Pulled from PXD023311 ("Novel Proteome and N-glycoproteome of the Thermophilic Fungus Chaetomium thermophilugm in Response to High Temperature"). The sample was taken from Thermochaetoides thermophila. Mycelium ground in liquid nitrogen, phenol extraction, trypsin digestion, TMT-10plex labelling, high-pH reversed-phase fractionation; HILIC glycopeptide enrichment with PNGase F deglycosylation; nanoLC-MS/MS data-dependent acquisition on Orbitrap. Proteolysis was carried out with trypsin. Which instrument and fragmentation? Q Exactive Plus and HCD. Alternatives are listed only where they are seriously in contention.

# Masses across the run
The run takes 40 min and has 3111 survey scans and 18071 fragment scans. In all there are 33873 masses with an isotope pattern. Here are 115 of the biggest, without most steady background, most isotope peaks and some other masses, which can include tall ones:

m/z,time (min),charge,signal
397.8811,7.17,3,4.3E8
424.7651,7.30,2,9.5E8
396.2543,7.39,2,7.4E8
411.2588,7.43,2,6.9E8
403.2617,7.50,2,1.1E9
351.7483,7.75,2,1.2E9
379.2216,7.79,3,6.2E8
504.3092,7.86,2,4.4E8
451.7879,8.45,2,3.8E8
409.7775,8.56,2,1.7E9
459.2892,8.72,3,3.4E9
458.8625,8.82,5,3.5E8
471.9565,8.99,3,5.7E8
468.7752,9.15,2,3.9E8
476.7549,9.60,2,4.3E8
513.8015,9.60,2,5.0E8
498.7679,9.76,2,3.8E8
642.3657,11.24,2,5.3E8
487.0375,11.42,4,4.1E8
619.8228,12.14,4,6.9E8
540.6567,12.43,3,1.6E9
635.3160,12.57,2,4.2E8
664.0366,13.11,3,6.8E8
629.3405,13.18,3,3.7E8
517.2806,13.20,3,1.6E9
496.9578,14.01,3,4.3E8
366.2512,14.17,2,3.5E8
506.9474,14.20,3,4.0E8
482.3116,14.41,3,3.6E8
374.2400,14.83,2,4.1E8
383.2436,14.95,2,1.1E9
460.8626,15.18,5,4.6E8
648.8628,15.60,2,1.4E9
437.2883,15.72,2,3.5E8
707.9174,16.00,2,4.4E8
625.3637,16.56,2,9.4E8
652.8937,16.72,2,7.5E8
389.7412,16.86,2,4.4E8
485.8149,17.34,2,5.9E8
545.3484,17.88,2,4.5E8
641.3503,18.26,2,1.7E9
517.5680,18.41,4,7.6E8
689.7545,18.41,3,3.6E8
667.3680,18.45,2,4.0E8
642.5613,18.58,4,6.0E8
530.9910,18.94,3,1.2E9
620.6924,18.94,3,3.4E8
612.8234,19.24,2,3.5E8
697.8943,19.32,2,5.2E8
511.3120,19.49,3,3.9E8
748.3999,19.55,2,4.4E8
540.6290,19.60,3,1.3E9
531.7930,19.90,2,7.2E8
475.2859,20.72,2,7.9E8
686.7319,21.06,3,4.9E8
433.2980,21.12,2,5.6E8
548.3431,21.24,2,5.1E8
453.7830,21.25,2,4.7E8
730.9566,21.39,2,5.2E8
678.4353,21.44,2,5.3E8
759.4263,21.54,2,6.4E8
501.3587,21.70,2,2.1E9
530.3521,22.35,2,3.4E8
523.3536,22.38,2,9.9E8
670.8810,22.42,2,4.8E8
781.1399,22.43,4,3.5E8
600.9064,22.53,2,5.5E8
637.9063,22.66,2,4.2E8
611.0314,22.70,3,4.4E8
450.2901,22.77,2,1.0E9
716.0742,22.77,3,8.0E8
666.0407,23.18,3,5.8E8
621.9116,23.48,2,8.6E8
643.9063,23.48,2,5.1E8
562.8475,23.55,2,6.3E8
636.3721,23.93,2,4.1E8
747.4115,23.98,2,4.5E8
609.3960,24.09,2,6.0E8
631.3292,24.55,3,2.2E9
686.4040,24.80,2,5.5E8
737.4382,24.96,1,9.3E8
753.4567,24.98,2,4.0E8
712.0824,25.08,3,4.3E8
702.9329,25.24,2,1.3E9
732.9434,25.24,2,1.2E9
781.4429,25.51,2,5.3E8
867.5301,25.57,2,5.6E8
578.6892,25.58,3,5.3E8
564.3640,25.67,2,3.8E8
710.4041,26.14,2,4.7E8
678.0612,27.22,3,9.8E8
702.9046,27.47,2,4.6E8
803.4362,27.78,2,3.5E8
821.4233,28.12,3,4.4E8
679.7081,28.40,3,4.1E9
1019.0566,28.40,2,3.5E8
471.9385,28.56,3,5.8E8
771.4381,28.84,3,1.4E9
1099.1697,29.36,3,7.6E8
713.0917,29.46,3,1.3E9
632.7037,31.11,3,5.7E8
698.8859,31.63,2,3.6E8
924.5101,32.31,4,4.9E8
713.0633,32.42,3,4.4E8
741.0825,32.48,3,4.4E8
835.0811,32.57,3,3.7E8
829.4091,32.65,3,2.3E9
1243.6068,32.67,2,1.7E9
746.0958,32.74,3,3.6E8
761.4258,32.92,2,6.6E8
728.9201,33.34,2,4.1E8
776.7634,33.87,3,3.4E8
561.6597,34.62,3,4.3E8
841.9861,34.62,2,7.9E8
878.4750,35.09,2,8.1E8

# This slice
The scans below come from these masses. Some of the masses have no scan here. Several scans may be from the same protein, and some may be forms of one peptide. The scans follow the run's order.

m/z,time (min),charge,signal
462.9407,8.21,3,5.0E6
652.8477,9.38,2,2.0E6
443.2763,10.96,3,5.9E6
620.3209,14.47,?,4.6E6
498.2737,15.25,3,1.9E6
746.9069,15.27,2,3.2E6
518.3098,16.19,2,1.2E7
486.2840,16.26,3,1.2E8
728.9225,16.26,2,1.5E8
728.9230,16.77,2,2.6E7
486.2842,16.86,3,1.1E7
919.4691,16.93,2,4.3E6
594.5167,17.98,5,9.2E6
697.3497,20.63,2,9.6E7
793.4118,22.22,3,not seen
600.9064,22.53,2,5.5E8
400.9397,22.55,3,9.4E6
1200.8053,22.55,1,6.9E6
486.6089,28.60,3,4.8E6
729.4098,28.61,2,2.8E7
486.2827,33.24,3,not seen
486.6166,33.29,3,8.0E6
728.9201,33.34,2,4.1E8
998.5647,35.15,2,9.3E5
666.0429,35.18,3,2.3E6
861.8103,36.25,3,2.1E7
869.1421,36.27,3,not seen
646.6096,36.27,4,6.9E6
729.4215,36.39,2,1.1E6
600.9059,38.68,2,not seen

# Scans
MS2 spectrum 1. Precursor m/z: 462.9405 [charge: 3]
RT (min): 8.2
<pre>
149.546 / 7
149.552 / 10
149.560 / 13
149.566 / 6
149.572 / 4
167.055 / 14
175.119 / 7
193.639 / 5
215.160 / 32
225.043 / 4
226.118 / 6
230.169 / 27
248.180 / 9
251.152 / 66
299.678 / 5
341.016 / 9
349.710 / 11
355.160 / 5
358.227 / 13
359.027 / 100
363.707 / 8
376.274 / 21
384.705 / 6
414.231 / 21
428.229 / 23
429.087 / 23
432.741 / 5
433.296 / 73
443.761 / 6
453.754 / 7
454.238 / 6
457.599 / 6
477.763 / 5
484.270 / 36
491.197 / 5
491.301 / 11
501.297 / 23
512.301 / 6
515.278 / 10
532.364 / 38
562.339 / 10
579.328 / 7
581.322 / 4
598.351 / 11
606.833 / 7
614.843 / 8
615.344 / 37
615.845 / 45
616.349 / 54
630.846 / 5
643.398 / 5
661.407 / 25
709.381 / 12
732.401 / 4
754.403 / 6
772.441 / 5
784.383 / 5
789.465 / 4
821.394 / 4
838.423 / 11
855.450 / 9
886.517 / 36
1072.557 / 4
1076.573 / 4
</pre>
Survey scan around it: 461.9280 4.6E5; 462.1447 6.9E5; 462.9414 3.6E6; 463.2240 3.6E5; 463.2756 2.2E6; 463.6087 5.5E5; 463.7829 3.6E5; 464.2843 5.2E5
Best match: (tmt)-RDPQEVGK(tmt) (very strong)
From: Nucleoporin NUP120 (NUP120, G0S0E7, Chaetomium thermophilum)
Peak labels: 193.639 b1²⁺ | 226.118 internal PQ | 230.169 intact tag | 251.152 b2²⁺ | 299.678 b3²⁺ | 355.160 internal PQE | 363.707 b4²⁺ | 376.274 y1 | 428.229 b5²⁺ | 433.296 y2 | 443.761 y6²⁺ | 477.763 b6²⁺ | 484.270 b2-NH3 | 501.297 b2 | 532.364 y3 | 581.322 b3-NH3 | 598.351 b3 | 643.398 y4-H2O | 661.407 y4 | 709.381 b4-NH3 | 772.441 y5-NH3 | 789.465 y5 | 838.423 b5-NH3 | 855.450 b5 | 886.517 y6

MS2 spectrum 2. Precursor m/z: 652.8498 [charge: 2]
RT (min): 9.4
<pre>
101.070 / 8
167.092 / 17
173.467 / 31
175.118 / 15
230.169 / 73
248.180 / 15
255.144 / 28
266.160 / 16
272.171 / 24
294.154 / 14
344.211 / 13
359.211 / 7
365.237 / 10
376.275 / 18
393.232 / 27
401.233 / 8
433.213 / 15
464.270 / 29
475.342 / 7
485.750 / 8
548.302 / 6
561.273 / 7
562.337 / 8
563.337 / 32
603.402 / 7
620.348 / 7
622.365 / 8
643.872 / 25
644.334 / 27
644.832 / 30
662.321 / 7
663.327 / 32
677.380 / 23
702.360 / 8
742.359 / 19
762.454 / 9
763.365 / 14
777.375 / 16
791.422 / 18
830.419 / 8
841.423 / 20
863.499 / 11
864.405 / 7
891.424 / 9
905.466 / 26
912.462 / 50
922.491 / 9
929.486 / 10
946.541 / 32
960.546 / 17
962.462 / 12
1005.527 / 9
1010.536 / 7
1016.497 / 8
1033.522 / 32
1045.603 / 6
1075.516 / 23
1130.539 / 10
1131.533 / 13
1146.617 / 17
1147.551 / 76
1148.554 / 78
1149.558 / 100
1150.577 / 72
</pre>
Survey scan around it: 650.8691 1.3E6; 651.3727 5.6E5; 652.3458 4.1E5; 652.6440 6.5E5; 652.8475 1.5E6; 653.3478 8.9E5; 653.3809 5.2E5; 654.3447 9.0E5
Best match: (tmt)-YAVNNNQPR (very strong)
From: Trehalase (CTHT_0056580, G0SCB0, Chaetomium thermophilum)
Peak labels: 101.070 Imm-Q | 175.118 y1 | 230.169 intact tag | 255.144 y2-NH3 | 272.171 y2 | 365.237 a1 | 393.232 b1 | 464.270 b2 | 563.337 b3 | 644.334 precursor-NH3²⁺ | 644.832 precursor-NH3²⁺ M+1 | 677.380 b4 | 742.359 y6 | 791.422 b5 | 841.423 y7 | 905.466 b6 | 912.462 y8 | 1005.527 a7 | 1016.497 b7-NH3 | 1033.522 b7

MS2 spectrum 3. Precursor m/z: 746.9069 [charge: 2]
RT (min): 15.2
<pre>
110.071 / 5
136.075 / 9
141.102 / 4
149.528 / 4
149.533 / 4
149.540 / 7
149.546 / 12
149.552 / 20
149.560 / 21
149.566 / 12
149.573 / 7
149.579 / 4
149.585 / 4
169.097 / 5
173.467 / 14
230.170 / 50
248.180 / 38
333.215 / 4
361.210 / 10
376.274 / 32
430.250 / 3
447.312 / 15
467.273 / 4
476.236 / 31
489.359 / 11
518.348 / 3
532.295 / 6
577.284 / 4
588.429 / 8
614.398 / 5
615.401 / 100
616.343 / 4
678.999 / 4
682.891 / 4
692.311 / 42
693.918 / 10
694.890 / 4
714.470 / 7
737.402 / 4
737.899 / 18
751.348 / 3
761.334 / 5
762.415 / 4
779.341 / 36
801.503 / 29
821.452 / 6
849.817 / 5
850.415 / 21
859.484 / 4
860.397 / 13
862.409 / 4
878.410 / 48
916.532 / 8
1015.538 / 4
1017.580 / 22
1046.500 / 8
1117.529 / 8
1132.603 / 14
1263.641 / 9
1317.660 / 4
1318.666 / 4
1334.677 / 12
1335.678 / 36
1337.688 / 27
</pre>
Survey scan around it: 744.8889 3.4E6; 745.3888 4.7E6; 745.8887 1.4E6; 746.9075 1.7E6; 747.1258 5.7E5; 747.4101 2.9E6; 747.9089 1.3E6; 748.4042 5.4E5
Best match: (tmt)-MDTDSVPAAK(tmt) (very strong)
From: DM2 domain-containing protein (CTHT_0007300, G0RYN3, Chaetomium thermophilum)
Peak labels: 141.102 internal PA-CO | 169.097 internal PA | 230.170 intact tag | 333.215 a1 | 361.210 b1 | 376.274 y1 | 447.312 y2 | 476.236 b2 | 518.348 y3 | 577.284 b3 | 615.401 y4 | 692.311 b4 | 714.470 y5 | 737.899 precursor-H2O²⁺ | 751.348 a5 | 761.334 b5-H2O | 779.341 b5 | 801.503 y6 | 850.415 a6 | 860.397 b6-H2O | 878.410 b6 | 916.532 y7 | 1017.580 y8 | 1046.500 b8 | 1117.529 b9 | 1132.603 y9

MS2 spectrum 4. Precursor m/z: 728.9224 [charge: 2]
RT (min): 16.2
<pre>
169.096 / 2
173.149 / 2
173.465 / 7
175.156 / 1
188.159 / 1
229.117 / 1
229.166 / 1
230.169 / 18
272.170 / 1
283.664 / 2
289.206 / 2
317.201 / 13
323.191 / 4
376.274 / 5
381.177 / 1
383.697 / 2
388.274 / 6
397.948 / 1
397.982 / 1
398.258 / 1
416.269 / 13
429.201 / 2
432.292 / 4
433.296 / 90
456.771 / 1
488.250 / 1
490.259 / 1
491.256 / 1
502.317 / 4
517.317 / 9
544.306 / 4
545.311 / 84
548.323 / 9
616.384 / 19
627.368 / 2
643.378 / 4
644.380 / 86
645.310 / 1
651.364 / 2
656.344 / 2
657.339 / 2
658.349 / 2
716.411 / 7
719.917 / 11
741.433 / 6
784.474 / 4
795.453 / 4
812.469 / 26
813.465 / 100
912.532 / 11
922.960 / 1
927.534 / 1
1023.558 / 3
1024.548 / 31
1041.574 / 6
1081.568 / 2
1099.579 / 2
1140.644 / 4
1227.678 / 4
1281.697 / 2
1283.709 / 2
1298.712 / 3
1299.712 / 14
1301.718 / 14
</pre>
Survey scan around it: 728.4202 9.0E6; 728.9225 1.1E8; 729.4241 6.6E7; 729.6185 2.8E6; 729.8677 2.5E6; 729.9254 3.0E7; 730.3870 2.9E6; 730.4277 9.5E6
Best match: (tmt)-SVEVPAPN(deam)GK(tmt) (very strong)
From: Trehalase (CTHT_0056580, G0SCB0, Chaetomium thermophilum)
Peak labels: 169.096 internal PA | 229.117 internal VE | 230.169 intact tag | 289.206 a1 | 317.201 b1 | 376.274 y1 | 381.177 internal PAPN(deam) | 388.274 a2 | 398.258 b2-H2O | 416.269 b2 | 433.296 y2 | 456.771 y7²⁺ | 517.317 a3 | 545.311 b3 | 548.323 y3 | 616.384 a4 | 627.368 y4-H2O | 644.380 b4 | 716.411 y5 | 719.917 precursor-H2O²⁺ | 741.433 b5 | 784.474 a6 | 812.469 b6 | 813.465 y6 | 912.532 y7 | 1023.558 y8-H2O | 1024.548 b8 | 1041.574 y8 | 1081.568 b9 | 1140.644 y9

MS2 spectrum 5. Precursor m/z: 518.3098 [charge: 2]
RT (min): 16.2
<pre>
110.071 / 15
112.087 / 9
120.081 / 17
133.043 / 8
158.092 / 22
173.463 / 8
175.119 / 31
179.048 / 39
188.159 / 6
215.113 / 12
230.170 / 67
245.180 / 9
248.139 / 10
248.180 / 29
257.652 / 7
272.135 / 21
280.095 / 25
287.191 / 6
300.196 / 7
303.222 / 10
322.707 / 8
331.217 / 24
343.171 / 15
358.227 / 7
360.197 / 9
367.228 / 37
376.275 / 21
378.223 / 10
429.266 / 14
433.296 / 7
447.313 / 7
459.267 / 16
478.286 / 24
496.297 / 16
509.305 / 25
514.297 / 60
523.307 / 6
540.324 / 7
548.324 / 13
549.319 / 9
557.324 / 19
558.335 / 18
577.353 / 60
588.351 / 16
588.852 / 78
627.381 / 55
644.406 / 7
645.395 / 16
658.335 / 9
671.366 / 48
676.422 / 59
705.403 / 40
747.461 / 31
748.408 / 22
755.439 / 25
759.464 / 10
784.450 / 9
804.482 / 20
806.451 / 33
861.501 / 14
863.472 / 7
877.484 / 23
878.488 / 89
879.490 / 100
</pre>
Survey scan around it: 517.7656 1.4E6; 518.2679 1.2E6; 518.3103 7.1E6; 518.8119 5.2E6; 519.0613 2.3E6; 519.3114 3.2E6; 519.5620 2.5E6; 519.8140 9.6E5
Best match: (tmt)-TFVVAGGR (very strong)
From: Trehalase (CTHT_0056580, G0SCB0, Chaetomium thermophilum)
Peak labels: 112.087 Imm-R-NH3 | 120.081 Imm-F | 158.092 y1-NH3 | 175.119 y1 | 215.113 y2-NH3 | 230.170 intact tag | 272.135 y3-NH3 | 303.222 a1 | 331.217 b1 | 343.171 y4-NH3 | 360.197 y4 | 459.267 y5 | 478.286 b2 | 509.305 precursor-H2O²⁺ | 558.335 y6 | 577.353 b3 | 676.422 b4 | 705.403 y7 | 747.461 b5 | 804.482 b6 | 861.501 b7

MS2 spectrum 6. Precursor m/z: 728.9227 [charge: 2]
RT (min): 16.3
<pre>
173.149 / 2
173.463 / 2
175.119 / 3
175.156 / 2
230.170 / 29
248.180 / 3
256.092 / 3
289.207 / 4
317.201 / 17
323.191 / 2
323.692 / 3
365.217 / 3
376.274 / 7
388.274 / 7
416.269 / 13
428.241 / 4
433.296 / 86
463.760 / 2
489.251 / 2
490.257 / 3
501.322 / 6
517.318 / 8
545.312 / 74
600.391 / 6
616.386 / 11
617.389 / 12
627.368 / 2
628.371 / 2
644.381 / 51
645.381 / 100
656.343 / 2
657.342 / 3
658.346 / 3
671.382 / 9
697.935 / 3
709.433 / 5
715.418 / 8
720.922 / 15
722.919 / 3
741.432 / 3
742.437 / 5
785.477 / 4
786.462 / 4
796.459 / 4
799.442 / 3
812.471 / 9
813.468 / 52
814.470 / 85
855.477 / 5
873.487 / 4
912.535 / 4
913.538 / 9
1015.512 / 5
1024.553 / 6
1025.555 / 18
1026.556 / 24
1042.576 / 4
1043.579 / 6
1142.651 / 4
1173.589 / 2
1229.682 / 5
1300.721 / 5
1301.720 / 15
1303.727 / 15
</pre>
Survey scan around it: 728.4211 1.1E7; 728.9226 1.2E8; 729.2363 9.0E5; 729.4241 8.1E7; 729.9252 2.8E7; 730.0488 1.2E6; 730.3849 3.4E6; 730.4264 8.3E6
The same precursor as scan 4 and at about the same time. The peaks in common include that scan's b4, b5, b6, b8, y1, y2, y6 and y7.
Best match: (tmt)-SVEVPAPN(deam)GK(tmt) (very strong)
From: Trehalase (CTHT_0056580, G0SCB0, Chaetomium thermophilum)
Peak labels: 230.170 intact tag | 289.207 a1 | 317.201 b1 | 365.217 internal VPAP | 376.274 y1 | 388.274 a2 | 416.269 b2 | 433.296 y2 | 517.318 a3 | 545.312 b3 | 616.386 a4 | 627.368 y4-H2O | 644.381 b4 | 645.381 y4 | 741.432 b5 | 812.471 b6 | 813.468 y6 | 912.535 y7 | 1024.553 b8

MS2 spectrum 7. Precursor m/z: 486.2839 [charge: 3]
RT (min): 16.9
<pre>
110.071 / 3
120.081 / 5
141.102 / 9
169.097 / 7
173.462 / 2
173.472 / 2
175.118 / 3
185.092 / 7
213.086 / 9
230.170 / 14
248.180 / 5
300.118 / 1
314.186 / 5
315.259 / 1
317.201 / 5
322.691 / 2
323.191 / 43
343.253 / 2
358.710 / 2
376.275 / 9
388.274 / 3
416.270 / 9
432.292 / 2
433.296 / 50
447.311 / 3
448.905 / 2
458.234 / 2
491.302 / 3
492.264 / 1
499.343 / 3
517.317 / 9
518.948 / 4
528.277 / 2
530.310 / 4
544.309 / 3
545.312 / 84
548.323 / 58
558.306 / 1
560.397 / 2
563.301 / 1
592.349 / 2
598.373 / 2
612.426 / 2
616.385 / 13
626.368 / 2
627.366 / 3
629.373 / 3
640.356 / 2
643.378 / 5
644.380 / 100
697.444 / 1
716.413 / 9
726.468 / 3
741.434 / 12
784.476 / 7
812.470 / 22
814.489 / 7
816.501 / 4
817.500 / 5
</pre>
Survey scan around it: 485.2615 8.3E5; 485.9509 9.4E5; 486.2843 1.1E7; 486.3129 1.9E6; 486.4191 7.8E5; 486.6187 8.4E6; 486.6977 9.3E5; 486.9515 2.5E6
Same neutral mass as scan 4, in a different charge state. Shared peaks include scan 4's b3, b4, b5, b6, y1, y2, y3 and y5.
Best match: (tmt)-SVEVPAPN(deam)GK(tmt) (very strong)
From: Trehalase (CTHT_0056580, G0SCB0, Chaetomium thermophilum)
Peak labels: 141.102 internal PA-CO | 169.097 internal PA | 185.092 internal PN(deam)-CO | 213.086 internal PN(deam) | 230.170 intact tag | 317.201 b1 | 323.191 y4²⁺ | 358.710 y5²⁺ | 376.275 y1 | 388.274 a2 | 416.270 b2 | 433.296 y2 | 517.317 a3 | 530.310 y3-H2O | 545.312 b3 | 548.323 y3 | 616.385 a4 | 626.368 b4-H2O | 627.366 y4-H2O | 644.380 b4 | 716.413 y5 | 741.434 b5 | 784.476 a6 | 812.470 b6

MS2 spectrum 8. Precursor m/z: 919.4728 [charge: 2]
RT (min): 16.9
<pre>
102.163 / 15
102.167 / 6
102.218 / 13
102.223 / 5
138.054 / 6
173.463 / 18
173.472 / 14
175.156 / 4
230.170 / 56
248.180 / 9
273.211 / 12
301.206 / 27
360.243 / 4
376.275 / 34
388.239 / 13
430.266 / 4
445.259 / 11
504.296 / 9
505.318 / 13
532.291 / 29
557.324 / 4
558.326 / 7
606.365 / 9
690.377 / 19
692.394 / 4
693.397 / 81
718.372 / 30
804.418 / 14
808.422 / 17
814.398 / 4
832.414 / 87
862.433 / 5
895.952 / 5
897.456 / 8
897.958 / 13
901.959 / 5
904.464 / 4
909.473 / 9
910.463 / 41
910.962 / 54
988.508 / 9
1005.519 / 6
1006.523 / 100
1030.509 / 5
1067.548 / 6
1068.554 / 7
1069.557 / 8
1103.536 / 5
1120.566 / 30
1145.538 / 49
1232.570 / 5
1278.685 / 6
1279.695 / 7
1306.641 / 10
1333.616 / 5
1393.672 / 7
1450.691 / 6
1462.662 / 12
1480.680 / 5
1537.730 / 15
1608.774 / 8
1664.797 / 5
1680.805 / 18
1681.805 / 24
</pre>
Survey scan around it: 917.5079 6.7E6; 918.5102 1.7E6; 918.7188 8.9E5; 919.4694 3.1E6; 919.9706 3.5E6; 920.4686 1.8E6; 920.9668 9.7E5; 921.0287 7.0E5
Best match: (tmt)-ASGSWNPTDSTEK(tmt) (very strong)
From: Nucleoporin NUP120 (NUP120, G0S0E7, Chaetomium thermophilum)
Peak labels: 230.170 intact tag | 273.211 a1 | 301.206 b1 | 360.243 a2 | 376.275 y1 | 388.239 b2 | 445.259 b3 | 504.296 a4 | 505.318 y2 | 532.291 b4 | 606.365 y3 | 690.377 a5 | 693.397 y4 | 718.372 b5 | 804.418 a6 | 808.422 y5 | 814.398 b6-H2O | 832.414 b6 | 909.473 y6 | 910.463 precursor-H2O²⁺ | 910.962 precursor-NH3²⁺ | 988.508 y7-H2O | 1006.523 y7 | 1030.509 b8 | 1103.536 y8-NH3 | 1120.566 y8 | 1145.538 b9 | 1232.570 b10 | 1306.641 y9 | 1333.616 b11 | 1393.672 y10 | 1450.691 y11 | 1462.662 b12 | 1537.730 y12

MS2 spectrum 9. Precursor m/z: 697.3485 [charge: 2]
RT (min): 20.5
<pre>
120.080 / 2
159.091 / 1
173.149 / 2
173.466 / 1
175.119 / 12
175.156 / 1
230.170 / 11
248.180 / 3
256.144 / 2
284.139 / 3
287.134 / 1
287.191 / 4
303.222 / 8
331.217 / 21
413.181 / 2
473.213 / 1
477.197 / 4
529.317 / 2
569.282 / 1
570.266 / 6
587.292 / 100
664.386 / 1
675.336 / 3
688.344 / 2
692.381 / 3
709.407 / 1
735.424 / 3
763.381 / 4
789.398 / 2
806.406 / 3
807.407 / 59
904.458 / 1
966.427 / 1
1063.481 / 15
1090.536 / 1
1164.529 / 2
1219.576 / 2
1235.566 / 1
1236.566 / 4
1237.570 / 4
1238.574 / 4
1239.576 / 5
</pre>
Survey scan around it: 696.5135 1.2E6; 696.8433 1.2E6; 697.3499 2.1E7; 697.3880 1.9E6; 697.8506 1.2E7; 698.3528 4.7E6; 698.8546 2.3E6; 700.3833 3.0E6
Best match: (tmt)-TPTYDPWER (very strong)
From: Uncharacterized protein (CTHT_0025810, G0S681, Chaetomium thermophilum)
Peak labels: 159.091 Imm-W | 175.119 y1 | 230.170 intact tag | 256.144 internal PW-CO | 284.139 internal PW | 287.134 y2-NH3 | 303.222 a1 | 331.217 b1 | 413.181 internal PWE | 473.213 y3-NH3 | 477.197 internal PTYD | 529.317 b3 | 569.282 y4-H2O | 570.266 y4-NH3 | 587.292 y4 | 664.386 a4 | 688.344 precursor-H2O²⁺ | 692.381 b4 | 789.398 b5-H2O | 807.407 b5 | 904.458 b6 | 966.427 y7 | 1063.481 y8 | 1090.536 b7 | 1219.576 b8

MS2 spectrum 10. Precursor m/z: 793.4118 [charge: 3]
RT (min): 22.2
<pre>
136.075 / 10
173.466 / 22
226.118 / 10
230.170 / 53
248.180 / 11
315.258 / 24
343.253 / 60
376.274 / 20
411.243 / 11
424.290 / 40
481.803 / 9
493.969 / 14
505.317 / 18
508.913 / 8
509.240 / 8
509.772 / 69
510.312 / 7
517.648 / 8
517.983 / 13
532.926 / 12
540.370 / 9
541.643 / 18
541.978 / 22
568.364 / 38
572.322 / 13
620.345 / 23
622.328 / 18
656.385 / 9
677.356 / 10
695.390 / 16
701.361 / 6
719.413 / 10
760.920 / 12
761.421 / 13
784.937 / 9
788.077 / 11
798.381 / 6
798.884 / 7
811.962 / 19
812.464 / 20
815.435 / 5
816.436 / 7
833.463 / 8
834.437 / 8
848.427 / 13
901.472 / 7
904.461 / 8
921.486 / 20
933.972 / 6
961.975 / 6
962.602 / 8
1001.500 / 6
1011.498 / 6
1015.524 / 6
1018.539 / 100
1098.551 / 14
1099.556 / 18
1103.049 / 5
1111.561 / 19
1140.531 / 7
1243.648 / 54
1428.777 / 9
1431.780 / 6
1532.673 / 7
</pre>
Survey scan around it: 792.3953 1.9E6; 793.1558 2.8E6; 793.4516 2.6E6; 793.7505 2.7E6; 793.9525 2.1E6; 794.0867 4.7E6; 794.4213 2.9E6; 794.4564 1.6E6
Best match: no peptide assigned

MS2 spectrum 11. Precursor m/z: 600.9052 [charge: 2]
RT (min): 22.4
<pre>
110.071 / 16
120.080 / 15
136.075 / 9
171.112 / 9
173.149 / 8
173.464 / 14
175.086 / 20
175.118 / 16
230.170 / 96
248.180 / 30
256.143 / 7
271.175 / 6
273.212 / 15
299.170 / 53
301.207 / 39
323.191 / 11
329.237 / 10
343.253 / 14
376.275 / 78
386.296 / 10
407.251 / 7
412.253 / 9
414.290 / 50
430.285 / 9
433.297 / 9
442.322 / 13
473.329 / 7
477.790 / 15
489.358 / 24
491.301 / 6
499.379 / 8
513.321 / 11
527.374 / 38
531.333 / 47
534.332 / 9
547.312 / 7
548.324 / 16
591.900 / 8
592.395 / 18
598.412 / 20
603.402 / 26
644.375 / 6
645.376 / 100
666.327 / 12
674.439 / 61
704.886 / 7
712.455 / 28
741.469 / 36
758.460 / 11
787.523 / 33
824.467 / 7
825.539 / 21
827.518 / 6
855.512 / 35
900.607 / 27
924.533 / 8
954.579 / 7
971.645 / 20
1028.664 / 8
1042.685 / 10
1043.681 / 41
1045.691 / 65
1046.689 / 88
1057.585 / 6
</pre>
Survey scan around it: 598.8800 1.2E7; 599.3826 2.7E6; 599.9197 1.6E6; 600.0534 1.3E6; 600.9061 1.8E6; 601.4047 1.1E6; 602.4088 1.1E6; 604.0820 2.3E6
Best match: (tmt)-ALIANIK(tmt) (very strong)
From: 60S ribosomal protein L6 (CTHT_0009640, G0S0D6, Chaetomium thermophilum)
Peak labels: 230.170 intact tag | 273.212 a1 | 299.170 internal IAN | 301.207 b1 | 376.275 y1 | 386.296 a2 | 412.253 internal LIAN | 414.290 b2 | 489.358 y2 | 499.379 a3 | 527.374 b3 | 591.900 precursor-H2O²⁺ | 592.395 precursor-NH3²⁺ | 598.412 b4 | 603.402 y3 | 674.439 y4 | 712.455 b5 | 787.523 y5 | 825.539 b6 | 900.607 y6

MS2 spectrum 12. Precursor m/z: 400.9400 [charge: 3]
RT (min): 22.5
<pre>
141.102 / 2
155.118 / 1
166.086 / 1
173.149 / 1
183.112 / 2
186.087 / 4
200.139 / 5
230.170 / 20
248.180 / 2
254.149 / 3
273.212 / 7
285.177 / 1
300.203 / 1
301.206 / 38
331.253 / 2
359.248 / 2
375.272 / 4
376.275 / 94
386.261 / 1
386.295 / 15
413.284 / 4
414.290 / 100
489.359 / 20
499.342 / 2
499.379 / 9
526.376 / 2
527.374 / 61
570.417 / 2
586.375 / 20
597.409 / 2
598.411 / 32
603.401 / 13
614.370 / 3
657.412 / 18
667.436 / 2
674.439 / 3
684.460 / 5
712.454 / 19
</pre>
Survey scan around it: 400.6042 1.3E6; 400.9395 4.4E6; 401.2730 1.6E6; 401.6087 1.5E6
Same neutral mass as scan 11, in a different charge state and at about the same time. Shared peaks include that scan's b2, b3, b4, b5, y1, y2, y3 and y4.
Best match: (tmt)-ALIANIK(tmt) (very strong)
From: 60S ribosomal protein L6 (CTHT_0009640, G0S0D6, Chaetomium thermophilum)
Peak labels: 186.087 internal AN | 230.170 intact tag | 273.212 a1 | 301.206 b1 | 359.248 y1-NH3 | 376.275 y1 | 386.295 a2 | 414.290 b2 | 489.359 y2 | 499.379 a3 | 527.374 b3 | 570.417 a4 | 586.375 y3-NH3 | 598.411 b4 | 603.401 y3 | 657.412 y4-NH3 | 674.439 y4 | 684.460 a5 | 712.454 b5

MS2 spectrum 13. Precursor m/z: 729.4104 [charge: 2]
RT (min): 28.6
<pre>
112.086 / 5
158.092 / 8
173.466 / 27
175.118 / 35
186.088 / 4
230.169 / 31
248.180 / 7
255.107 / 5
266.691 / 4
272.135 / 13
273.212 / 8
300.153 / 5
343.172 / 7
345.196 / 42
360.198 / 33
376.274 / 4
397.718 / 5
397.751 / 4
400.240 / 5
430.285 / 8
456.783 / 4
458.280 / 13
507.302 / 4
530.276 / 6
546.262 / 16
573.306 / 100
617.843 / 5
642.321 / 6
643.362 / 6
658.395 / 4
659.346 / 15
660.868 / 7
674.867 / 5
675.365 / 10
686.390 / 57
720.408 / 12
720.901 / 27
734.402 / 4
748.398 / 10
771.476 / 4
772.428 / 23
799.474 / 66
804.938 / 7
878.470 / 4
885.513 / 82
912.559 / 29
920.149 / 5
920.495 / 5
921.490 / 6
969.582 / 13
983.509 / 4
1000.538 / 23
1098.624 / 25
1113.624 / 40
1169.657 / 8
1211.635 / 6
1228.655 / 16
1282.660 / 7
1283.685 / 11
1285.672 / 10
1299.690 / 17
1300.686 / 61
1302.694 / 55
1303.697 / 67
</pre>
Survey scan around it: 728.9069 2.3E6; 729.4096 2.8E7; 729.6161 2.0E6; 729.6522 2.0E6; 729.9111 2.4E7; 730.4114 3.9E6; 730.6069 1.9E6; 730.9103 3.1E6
Best match: (tmt)-DLDIILGEANR (very strong)
From: DM2 domain-containing protein (CTHT_0007300, G0RYN3, Chaetomium thermophilum)
Peak labels: 112.086 Imm-R-NH3 | 158.092 y1-NH3 | 175.118 y1 | 186.088 internal AN | 230.169 intact tag | 272.135 y2-NH3 | 300.153 internal LGE | 343.172 y3-NH3 | 345.196 b1 | 360.198 y3 | 430.285 a2 | 458.280 b2 | 546.262 y5 | 573.306 b3 | 642.321 y6-NH3 | 658.395 a4 | 659.346 y6 | 686.390 b4 | 720.408 precursor-H2O²⁺ | 720.901 precursor-NH3²⁺ | 771.476 a5 | 772.428 y7 | 799.474 b5 | 885.513 y8 | 912.559 b6 | 969.582 b7 | 983.509 y9-NH3 | 1000.538 y9 | 1098.624 b8 | 1113.624 y10 | 1169.657 b9

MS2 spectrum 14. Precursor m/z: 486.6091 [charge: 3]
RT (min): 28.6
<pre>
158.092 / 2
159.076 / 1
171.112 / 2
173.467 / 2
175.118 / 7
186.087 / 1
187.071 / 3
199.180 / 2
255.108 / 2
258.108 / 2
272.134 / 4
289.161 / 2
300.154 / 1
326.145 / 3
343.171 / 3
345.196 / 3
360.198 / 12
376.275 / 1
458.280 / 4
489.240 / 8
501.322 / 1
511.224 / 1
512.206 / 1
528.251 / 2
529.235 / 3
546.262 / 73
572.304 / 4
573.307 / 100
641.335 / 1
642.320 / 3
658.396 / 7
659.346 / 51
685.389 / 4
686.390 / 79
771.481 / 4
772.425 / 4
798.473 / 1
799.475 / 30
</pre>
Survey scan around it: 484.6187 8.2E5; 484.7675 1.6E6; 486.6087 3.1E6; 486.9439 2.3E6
Same neutral mass as scan 13, at another charge and at about the same time. The peaks in common include scan 13's b3, b4, b5, y1, y3, y5, y6 and y7.
Best match: (tmt)-DLDIILGEANR (very strong)
From: DM2 domain-containing protein (CTHT_0007300, G0RYN3, Chaetomium thermophilum)
Peak labels: 158.092 y1-NH3 | 159.076 internal GE-CO | 171.112 internal LG | 175.118 y1 | 186.087 internal AN | 187.071 internal GE | 258.108 internal GEA | 272.134 y2-NH3 | 289.161 y2 | 300.154 internal LGE | 343.171 y3-NH3 | 345.196 b1 | 360.198 y3 | 458.280 b2 | 489.240 y4 | 528.251 y5-H2O | 529.235 y5-NH3 | 546.262 y5 | 573.307 b3 | 641.335 y6-H2O | 642.320 y6-NH3 | 658.396 a4 | 659.346 y6 | 686.390 b4 | 771.481 a5 | 772.425 y7 | 799.475 b5

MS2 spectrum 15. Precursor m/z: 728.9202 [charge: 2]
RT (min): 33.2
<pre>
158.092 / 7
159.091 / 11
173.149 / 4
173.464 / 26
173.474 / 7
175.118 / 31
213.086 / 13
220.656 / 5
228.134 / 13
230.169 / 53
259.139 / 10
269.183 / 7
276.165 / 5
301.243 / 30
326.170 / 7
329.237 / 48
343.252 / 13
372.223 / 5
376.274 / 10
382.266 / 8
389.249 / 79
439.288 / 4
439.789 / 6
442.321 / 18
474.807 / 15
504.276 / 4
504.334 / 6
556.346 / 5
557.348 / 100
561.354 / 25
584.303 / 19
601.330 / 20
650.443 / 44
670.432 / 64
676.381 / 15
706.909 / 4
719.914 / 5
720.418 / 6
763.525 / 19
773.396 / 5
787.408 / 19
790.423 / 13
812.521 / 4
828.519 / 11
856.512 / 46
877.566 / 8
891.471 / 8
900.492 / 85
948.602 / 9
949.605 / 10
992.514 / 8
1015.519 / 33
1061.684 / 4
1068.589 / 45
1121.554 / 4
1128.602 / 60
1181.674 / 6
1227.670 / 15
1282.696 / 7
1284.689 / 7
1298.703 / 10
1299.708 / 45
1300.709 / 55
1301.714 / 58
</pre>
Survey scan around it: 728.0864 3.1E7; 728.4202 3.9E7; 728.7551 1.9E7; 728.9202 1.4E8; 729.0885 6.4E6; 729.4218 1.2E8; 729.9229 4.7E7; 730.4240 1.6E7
Best match: (tmt)-VIDIWPDLTR (very strong)
From: Trehalase (CTHT_0056580, G0SCB0, Chaetomium thermophilum)
Peak labels: 158.092 y1-NH3 | 159.091 Imm-W | 175.118 y1 | 213.086 internal PD | 230.169 intact tag | 259.139 y2-NH3 | 276.165 y2 | 301.243 a1 | 326.170 internal PDL | 329.237 b1 | 372.223 y3-NH3 | 389.249 y3 | 442.321 b2 | 504.276 y4 | 557.348 b3 | 584.303 y5-NH3 | 601.330 y5 | 670.432 b4 | 719.914 precursor-H2O²⁺ | 720.418 precursor-H2O²⁺ M+1 | 787.408 y6 | 828.519 a5 | 856.512 b5 | 900.492 y7 | 1015.519 y8 | 1068.589 b7 | 1128.602 y9 | 1181.674 b8

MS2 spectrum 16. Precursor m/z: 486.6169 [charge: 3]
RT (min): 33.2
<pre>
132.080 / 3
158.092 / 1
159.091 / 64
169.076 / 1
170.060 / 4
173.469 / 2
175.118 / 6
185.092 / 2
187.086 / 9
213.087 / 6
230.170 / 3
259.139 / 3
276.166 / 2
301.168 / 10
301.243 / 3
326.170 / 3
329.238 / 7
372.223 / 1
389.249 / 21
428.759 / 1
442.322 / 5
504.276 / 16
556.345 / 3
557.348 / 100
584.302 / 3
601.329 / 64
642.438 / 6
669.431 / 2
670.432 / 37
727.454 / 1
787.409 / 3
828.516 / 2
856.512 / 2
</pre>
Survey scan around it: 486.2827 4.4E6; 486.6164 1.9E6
Best match: (tmt)-VIDIWPDLTR picked at isotope +1 (very strong)
From: Trehalase (CTHT_0056580, G0SCB0, Chaetomium thermophilum)
Peak labels: 158.092 y1-NH3 | 159.091 Imm-W | 175.118 y1 | 185.092 internal PD-CO | 213.087 internal PD | 230.170 intact tag | 259.139 y2-NH3 | 276.166 y2 | 301.168 y5²⁺ | 301.243 a1 | 326.170 internal PDL | 329.238 b1 | 372.223 y3-NH3 | 389.249 y3 | 442.322 b2 | 504.276 y4 | 557.348 b3 | 584.302 y5-NH3 | 601.329 y5 | 642.438 a4 | 670.432 b4 | 787.409 y6 | 828.516 a5 | 856.512 b5

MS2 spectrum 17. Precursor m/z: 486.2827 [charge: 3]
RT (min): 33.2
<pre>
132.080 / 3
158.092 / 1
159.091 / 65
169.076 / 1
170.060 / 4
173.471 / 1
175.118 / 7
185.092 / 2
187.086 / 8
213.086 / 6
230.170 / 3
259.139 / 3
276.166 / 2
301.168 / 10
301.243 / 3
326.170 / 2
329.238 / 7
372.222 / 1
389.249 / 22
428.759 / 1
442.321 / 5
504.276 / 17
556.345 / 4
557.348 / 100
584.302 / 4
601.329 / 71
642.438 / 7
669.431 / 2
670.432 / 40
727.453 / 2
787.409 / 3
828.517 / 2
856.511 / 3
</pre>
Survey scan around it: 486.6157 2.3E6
The same neutral mass as scan 15, in a different charge state and at about the same time. Shared peaks include that scan's b4, b5, y1, y2, y3, y4, y5 and y6.
Best match: (tmt)-VIDIWPDLTR (very strong)
From: Trehalase (CTHT_0056580, G0SCB0, Chaetomium thermophilum)
Peak labels: 158.092 y1-NH3 | 159.091 Imm-W | 175.118 y1 | 185.092 internal PD-CO | 213.086 internal PD | 230.170 intact tag | 259.139 y2-NH3 | 276.166 y2 | 301.168 y5²⁺ | 301.243 a1 | 326.170 internal PDL | 329.238 b1 | 372.222 y3-NH3 | 389.249 y3 | 442.321 b2 | 504.276 y4 | 557.348 b3 | 584.302 y5-NH3 | 601.329 y5 | 642.438 a4 | 670.432 b4 | 787.409 y6 | 828.517 a5 | 856.511 b5

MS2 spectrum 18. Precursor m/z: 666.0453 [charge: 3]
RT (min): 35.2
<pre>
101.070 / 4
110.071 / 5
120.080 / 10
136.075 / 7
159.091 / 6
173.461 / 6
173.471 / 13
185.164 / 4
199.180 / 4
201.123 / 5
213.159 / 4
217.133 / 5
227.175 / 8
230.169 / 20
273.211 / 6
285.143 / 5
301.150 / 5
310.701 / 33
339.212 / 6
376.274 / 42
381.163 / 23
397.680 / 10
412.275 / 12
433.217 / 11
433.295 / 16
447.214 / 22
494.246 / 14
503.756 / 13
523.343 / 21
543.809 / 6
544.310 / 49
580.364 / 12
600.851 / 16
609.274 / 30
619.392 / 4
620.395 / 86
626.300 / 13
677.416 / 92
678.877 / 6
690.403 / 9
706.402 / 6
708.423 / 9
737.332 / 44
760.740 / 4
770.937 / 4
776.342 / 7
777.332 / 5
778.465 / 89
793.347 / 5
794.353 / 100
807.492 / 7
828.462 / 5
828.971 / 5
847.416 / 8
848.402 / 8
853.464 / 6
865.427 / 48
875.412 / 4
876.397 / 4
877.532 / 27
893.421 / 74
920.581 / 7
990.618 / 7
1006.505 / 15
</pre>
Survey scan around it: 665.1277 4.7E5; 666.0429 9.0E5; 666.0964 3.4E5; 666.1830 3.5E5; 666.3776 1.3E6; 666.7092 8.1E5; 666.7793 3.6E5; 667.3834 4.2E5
Best match: (tmt)-C(triox)LDQGVLLVTGPFK(tmt) (strong)
From: 60S ribosomal protein L6 (CTHT_0009640, G0S0D6, Chaetomium thermophilum)
Peak labels: 101.070 Imm-Q | 120.080 Imm-F | 185.164 internal VL-CO | 199.180 internal LL-CO | 201.123 internal VT | 213.159 internal VL | 227.175 internal LL | 230.169 intact tag | 310.701 y3²⁺ | 339.212 y4²⁺ | 376.274 y1 | 381.163 b1 | 494.246 b2 | 523.343 y2 | 609.274 b3 | 620.395 y3 | 677.416 y4 | 737.332 b4 | 776.342 b5-H2O | 777.332 b5-NH3 | 778.465 y5 | 794.353 b5 | 865.427 a6 | 875.412 b6-H2O | 876.397 b6-NH3 | 877.532 y6 | 893.421 b6 | 990.618 y7 | 1006.505 b7

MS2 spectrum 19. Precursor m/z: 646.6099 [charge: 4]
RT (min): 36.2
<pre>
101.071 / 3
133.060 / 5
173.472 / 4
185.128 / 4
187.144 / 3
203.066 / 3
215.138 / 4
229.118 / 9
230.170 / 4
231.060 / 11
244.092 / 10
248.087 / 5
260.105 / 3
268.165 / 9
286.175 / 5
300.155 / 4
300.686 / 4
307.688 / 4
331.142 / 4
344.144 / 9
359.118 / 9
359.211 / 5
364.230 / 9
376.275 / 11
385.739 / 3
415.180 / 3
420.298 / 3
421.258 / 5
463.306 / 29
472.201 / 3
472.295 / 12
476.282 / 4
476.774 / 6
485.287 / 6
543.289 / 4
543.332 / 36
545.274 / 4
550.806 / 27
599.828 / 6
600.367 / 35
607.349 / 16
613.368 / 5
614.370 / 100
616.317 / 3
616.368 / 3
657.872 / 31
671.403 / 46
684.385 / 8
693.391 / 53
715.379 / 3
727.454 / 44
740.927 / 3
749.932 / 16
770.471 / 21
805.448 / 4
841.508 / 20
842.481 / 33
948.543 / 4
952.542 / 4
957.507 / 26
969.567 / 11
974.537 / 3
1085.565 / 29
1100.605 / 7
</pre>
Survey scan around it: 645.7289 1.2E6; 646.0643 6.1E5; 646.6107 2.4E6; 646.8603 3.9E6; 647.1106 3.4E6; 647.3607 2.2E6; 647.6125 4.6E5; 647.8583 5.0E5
Best match: (tmt)-EIAALDDQLATLMQAVAHSK(tmt) (very strong)
From: DM2 domain-containing protein (CTHT_0007300, G0RYN3, Chaetomium thermophilum)
Peak labels: 101.071 Imm-Q | 185.128 internal IA | 187.144 internal TL-CO | 203.066 internal DD-CO | 215.138 internal TL | 229.118 internal LD | 230.170 intact tag | 231.060 internal DD | 244.092 internal DQ | 260.105 internal MQ | 268.165 internal LAT-H2O | 286.175 internal LAT | 300.155 internal ALD | 300.686 y3²⁺ | 331.142 internal MQA | 344.144 internal LDD | 359.118 internal DDQ | 359.211 b1 | 376.275 y1 | 385.739 y5²⁺ | 415.180 internal ALDD | 421.258 y6²⁺ | 463.306 y2 | 472.201 internal LDDQ | 472.295 b2 | 476.282 y7-H2O²⁺ | 476.774 y7-NH3²⁺ | 485.287 y7²⁺ | 543.332 b3 | 550.806 y8²⁺ | 600.367 y3 | 607.349 y9²⁺ | 614.370 b4 | 657.872 y10²⁺ | 671.403 y4 | 684.385 y11-H2O²⁺ | 693.391 y11²⁺ | 727.454 b5 | 740.927 y12-H2O²⁺ | 749.932 y12²⁺ | 770.471 y5 | 805.448 y13-NH3²⁺ | 841.508 y6 | 842.481 b6 | 952.542 y7-NH3 | 957.507 b7 | 969.567 y7 | 1085.565 b8 | 1100.605 y8

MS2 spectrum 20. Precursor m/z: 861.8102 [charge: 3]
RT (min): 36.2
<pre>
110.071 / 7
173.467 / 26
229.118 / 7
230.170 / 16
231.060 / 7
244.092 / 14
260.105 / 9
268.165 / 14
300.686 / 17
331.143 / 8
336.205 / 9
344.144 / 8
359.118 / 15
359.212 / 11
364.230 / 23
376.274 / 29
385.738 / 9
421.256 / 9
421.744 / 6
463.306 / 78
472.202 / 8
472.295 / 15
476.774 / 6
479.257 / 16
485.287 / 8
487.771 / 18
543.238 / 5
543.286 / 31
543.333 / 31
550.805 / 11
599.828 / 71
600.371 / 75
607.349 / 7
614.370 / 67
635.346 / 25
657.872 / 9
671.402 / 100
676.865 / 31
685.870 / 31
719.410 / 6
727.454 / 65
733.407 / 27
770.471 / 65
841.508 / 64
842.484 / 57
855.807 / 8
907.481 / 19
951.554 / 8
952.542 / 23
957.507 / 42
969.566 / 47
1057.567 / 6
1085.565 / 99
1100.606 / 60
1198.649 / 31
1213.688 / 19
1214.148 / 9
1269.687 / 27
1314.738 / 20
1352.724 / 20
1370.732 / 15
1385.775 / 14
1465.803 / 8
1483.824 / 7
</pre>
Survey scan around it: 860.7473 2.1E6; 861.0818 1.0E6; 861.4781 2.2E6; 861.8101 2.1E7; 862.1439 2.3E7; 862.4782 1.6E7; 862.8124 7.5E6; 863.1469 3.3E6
The same neutral mass as scan 19, in a different charge state and at about the same time. Recurring here: that scan's y6, y6²⁺, y7, y7²⁺, y8, y8²⁺, y9²⁺ and y10²⁺.
Best match: (tmt)-EIAALDDQLATLMQAVAHSK(tmt) (very strong)
From: DM2 domain-containing protein (CTHT_0007300, G0RYN3, Chaetomium thermophilum)
Peak labels: 110.071 Imm-H | 229.118 internal LD | 230.170 intact tag | 231.060 internal DD | 244.092 internal DQ | 260.105 internal MQ | 300.686 y3²⁺ | 331.143 internal MQA | 336.205 y4²⁺ | 344.144 internal LDD | 359.118 internal DDQ | 359.212 b1 | 376.274 y1 | 385.738 y5²⁺ | 421.256 y6²⁺ | 463.306 y2 | 472.202 internal LDDQ | 472.295 b2 | 476.774 y7-NH3²⁺ | 485.287 y7²⁺ | 543.333 b3 | 550.805 y8²⁺ | 600.371 y3 | 607.349 y9²⁺ | 614.370 b4 | 657.872 y10²⁺ | 671.402 y4 | 727.454 b5 | 770.471 y5 | 841.508 y6 | 842.484 b6 | 855.807 precursor-H2O³⁺ | 951.554 y7-H2O | 952.542 y7-NH3 | 957.507 b7 | 969.566 y7 | 1057.567 a8 | 1085.565 b8 | 1100.606 y8 | 1198.649 b9 | 1213.688 y9 | 1269.687 b10 | 1314.738 y10 | 1352.724 b11-H2O | 1370.732 b11 | 1385.775 y11 | 1465.803 b12-H2O | 1483.824 b12

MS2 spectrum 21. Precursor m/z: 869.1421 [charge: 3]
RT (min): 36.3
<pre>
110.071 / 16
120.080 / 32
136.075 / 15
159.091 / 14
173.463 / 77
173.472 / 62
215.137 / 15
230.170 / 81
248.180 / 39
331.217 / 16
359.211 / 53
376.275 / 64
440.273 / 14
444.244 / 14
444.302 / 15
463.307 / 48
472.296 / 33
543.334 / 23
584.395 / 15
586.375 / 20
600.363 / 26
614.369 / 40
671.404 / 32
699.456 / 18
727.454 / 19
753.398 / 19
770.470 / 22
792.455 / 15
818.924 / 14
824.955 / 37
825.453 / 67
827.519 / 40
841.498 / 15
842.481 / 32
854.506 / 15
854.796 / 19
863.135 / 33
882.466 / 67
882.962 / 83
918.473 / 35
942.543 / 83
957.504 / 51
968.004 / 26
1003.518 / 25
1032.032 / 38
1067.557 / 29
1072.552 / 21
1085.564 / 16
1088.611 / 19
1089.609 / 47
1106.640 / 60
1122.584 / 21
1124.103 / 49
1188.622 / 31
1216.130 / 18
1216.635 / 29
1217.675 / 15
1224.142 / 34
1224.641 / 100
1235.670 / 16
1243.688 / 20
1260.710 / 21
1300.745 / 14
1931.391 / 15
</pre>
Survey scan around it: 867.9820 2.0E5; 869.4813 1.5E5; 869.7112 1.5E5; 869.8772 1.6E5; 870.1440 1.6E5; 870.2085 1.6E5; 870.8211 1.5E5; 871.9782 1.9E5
Best match: none found

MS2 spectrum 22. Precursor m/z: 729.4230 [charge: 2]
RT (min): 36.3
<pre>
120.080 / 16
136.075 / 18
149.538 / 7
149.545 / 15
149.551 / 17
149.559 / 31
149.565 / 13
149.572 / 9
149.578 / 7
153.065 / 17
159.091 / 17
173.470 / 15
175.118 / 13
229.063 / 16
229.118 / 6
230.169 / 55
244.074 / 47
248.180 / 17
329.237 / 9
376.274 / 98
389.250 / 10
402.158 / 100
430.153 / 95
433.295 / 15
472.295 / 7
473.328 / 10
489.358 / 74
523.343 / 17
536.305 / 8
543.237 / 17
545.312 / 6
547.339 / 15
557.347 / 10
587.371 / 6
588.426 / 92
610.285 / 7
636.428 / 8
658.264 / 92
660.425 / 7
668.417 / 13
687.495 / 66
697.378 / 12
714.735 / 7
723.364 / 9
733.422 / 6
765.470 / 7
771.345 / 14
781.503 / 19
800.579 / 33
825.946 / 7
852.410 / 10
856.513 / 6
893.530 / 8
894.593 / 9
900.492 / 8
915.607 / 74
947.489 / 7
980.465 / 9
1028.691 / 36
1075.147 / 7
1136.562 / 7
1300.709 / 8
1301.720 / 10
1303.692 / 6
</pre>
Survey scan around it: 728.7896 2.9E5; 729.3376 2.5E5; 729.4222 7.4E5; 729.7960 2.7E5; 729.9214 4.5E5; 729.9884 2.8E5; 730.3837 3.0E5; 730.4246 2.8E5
Best match: (tmt)-VIDIWPDLTR picked at isotope +1 (weak)
From: Trehalase (CTHT_0056580, G0SCB0, Chaetomium thermophilum), if the peptide is right
Peak labels: 159.091 Imm-W | 175.118 y1 | 230.169 intact tag | 329.237 b1 | 389.250 y3 | 557.347 b3 | 856.513 b5 | 900.492 y7

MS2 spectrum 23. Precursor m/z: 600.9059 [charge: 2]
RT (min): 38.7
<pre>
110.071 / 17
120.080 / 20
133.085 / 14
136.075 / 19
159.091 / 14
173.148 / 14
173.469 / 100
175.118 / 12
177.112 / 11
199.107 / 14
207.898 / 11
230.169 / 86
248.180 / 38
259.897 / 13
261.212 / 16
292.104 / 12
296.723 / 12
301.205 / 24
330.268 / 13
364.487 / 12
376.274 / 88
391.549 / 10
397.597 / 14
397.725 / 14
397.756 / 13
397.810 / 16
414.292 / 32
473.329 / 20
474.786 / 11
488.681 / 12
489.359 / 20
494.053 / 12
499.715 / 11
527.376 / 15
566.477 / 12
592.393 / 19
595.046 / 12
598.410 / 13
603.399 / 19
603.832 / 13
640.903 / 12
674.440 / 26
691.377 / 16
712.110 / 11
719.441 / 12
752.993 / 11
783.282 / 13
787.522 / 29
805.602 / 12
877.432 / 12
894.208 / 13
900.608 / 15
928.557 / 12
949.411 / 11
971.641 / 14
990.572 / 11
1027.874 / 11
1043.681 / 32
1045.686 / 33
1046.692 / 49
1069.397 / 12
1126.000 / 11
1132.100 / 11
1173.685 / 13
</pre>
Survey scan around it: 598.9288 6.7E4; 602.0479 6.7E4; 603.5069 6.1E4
Same neutral mass as scan 12, at another charge, but 16 min later. The peaks in common include scan 12's b1, b2, b3, b4, y1, y2, y3 and y4.
Best match: (tmt)-ALIANIK(tmt) (very strong)
From: 60S ribosomal protein L6 (CTHT_0009640, G0S0D6, Chaetomium thermophilum)
Peak labels: 230.169 intact tag | 301.205 b1 | 376.274 y1 | 414.292 b2 | 489.359 y2 | 527.376 b3 | 592.393 precursor-NH3²⁺ | 598.410 b4 | 603.399 y3 | 674.440 y4 | 787.522 y5 | 900.608 y6

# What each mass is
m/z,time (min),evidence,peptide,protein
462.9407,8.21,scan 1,(tmt)-RDPQEVGK(tmt),NUP120
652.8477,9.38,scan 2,(tmt)-YAVNNNQPR,Trehalase (G0SCB0)
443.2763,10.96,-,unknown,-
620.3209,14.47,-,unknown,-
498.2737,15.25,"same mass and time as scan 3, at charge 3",(tmt)-MDTDSVPAAK(tmt),DM2 domain-containing protein (G0RYN3)
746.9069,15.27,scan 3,(tmt)-MDTDSVPAAK(tmt),DM2 domain-containing protein (G0RYN3)
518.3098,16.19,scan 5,(tmt)-TFVVAGGR,Trehalase (G0SCB0)
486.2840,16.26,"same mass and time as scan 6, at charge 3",(tmt)-SVEVPAPN(deam)GK(tmt),Trehalase (G0SCB0)
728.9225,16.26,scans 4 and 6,(tmt)-SVEVPAPN(deam)GK(tmt),Trehalase (G0SCB0)
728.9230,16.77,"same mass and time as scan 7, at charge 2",(tmt)-SVEVPAPN(deam)GK(tmt),Trehalase (G0SCB0)
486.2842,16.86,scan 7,(tmt)-SVEVPAPN(deam)GK(tmt),Trehalase (G0SCB0)
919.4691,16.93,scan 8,(tmt)-ASGSWNPTDSTEK(tmt),NUP120
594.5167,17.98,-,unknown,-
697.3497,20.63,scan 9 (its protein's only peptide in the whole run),(tmt)-TPTYDPWER,Uncharacterized protein (G0S681) (rests on one peptide)
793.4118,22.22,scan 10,unknown,-
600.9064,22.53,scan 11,(tmt)-ALIANIK(tmt),60S ribosomal protein L6 (G0S0D6)
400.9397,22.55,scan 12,(tmt)-ALIANIK(tmt),60S ribosomal protein L6 (G0S0D6)
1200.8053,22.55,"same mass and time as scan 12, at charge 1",(tmt)-ALIANIK(tmt),60S ribosomal protein L6 (G0S0D6)
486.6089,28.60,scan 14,(tmt)-DLDIILGEANR,DM2 domain-containing protein (G0RYN3)
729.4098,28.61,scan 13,(tmt)-DLDIILGEANR,DM2 domain-containing protein (G0RYN3)
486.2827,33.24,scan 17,(tmt)-VIDIWPDLTR,Trehalase (G0SCB0)
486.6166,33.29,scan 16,(tmt)-VIDIWPDLTR picked at isotope +1,Trehalase (G0SCB0)
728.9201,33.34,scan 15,(tmt)-VIDIWPDLTR,Trehalase (G0SCB0)
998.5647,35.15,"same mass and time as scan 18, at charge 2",(tmt)-C(triox)LDQGVLLVTGPFK(tmt),60S ribosomal protein L6 (G0S0D6)
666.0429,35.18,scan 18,(tmt)-C(triox)LDQGVLLVTGPFK(tmt),60S ribosomal protein L6 (G0S0D6)
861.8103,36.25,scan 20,(tmt)-EIAALDDQLATLMQAVAHSK(tmt),DM2 domain-containing protein (G0RYN3)
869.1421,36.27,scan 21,unknown,-
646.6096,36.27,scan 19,(tmt)-EIAALDDQLATLMQAVAHSK(tmt),DM2 domain-containing protein (G0RYN3)
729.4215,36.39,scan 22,(tmt)-VIDIWPDLTR picked at isotope +1 (only a guess),"Trehalase (G0SCB0), if the peptide is right"
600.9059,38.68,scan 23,(tmt)-ALIANIK(tmt),60S ribosomal protein L6 (G0S0D6)

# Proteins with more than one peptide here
- Scans 1 and 8: 2 peptides of Nucleoporin NUP120 (NUP120, G0S0E7, Chaetomium thermophilum). These scans cover residues 307-314 and 443-455 of its 1262 residues.
- Scans 2, 4, 5, 6, 7, 15, 16 and 17: 4 peptides of Trehalase (CTHT_0056580, G0SCB0, Chaetomium thermophilum). These scans cover residues 132-141, 164-171, 268-277 and 284-292 of its 709 residues. Scan 22 may belong here too.
- Scans 3, 13, 14, 19 and 20: 3 peptides of DM2 domain-containing protein (CTHT_0007300, G0RYN3, Chaetomium thermophilum). These scans cover residues 193-202, 428-447 and 474-484 of its 539 residues.
- Scans 11, 12, 18 and 23: 2 peptides of 60S ribosomal protein L6 (CTHT_0009640, G0S0D6, Chaetomium thermophilum). These scans cover residues 75-88 and 168-174 of its 200 residues.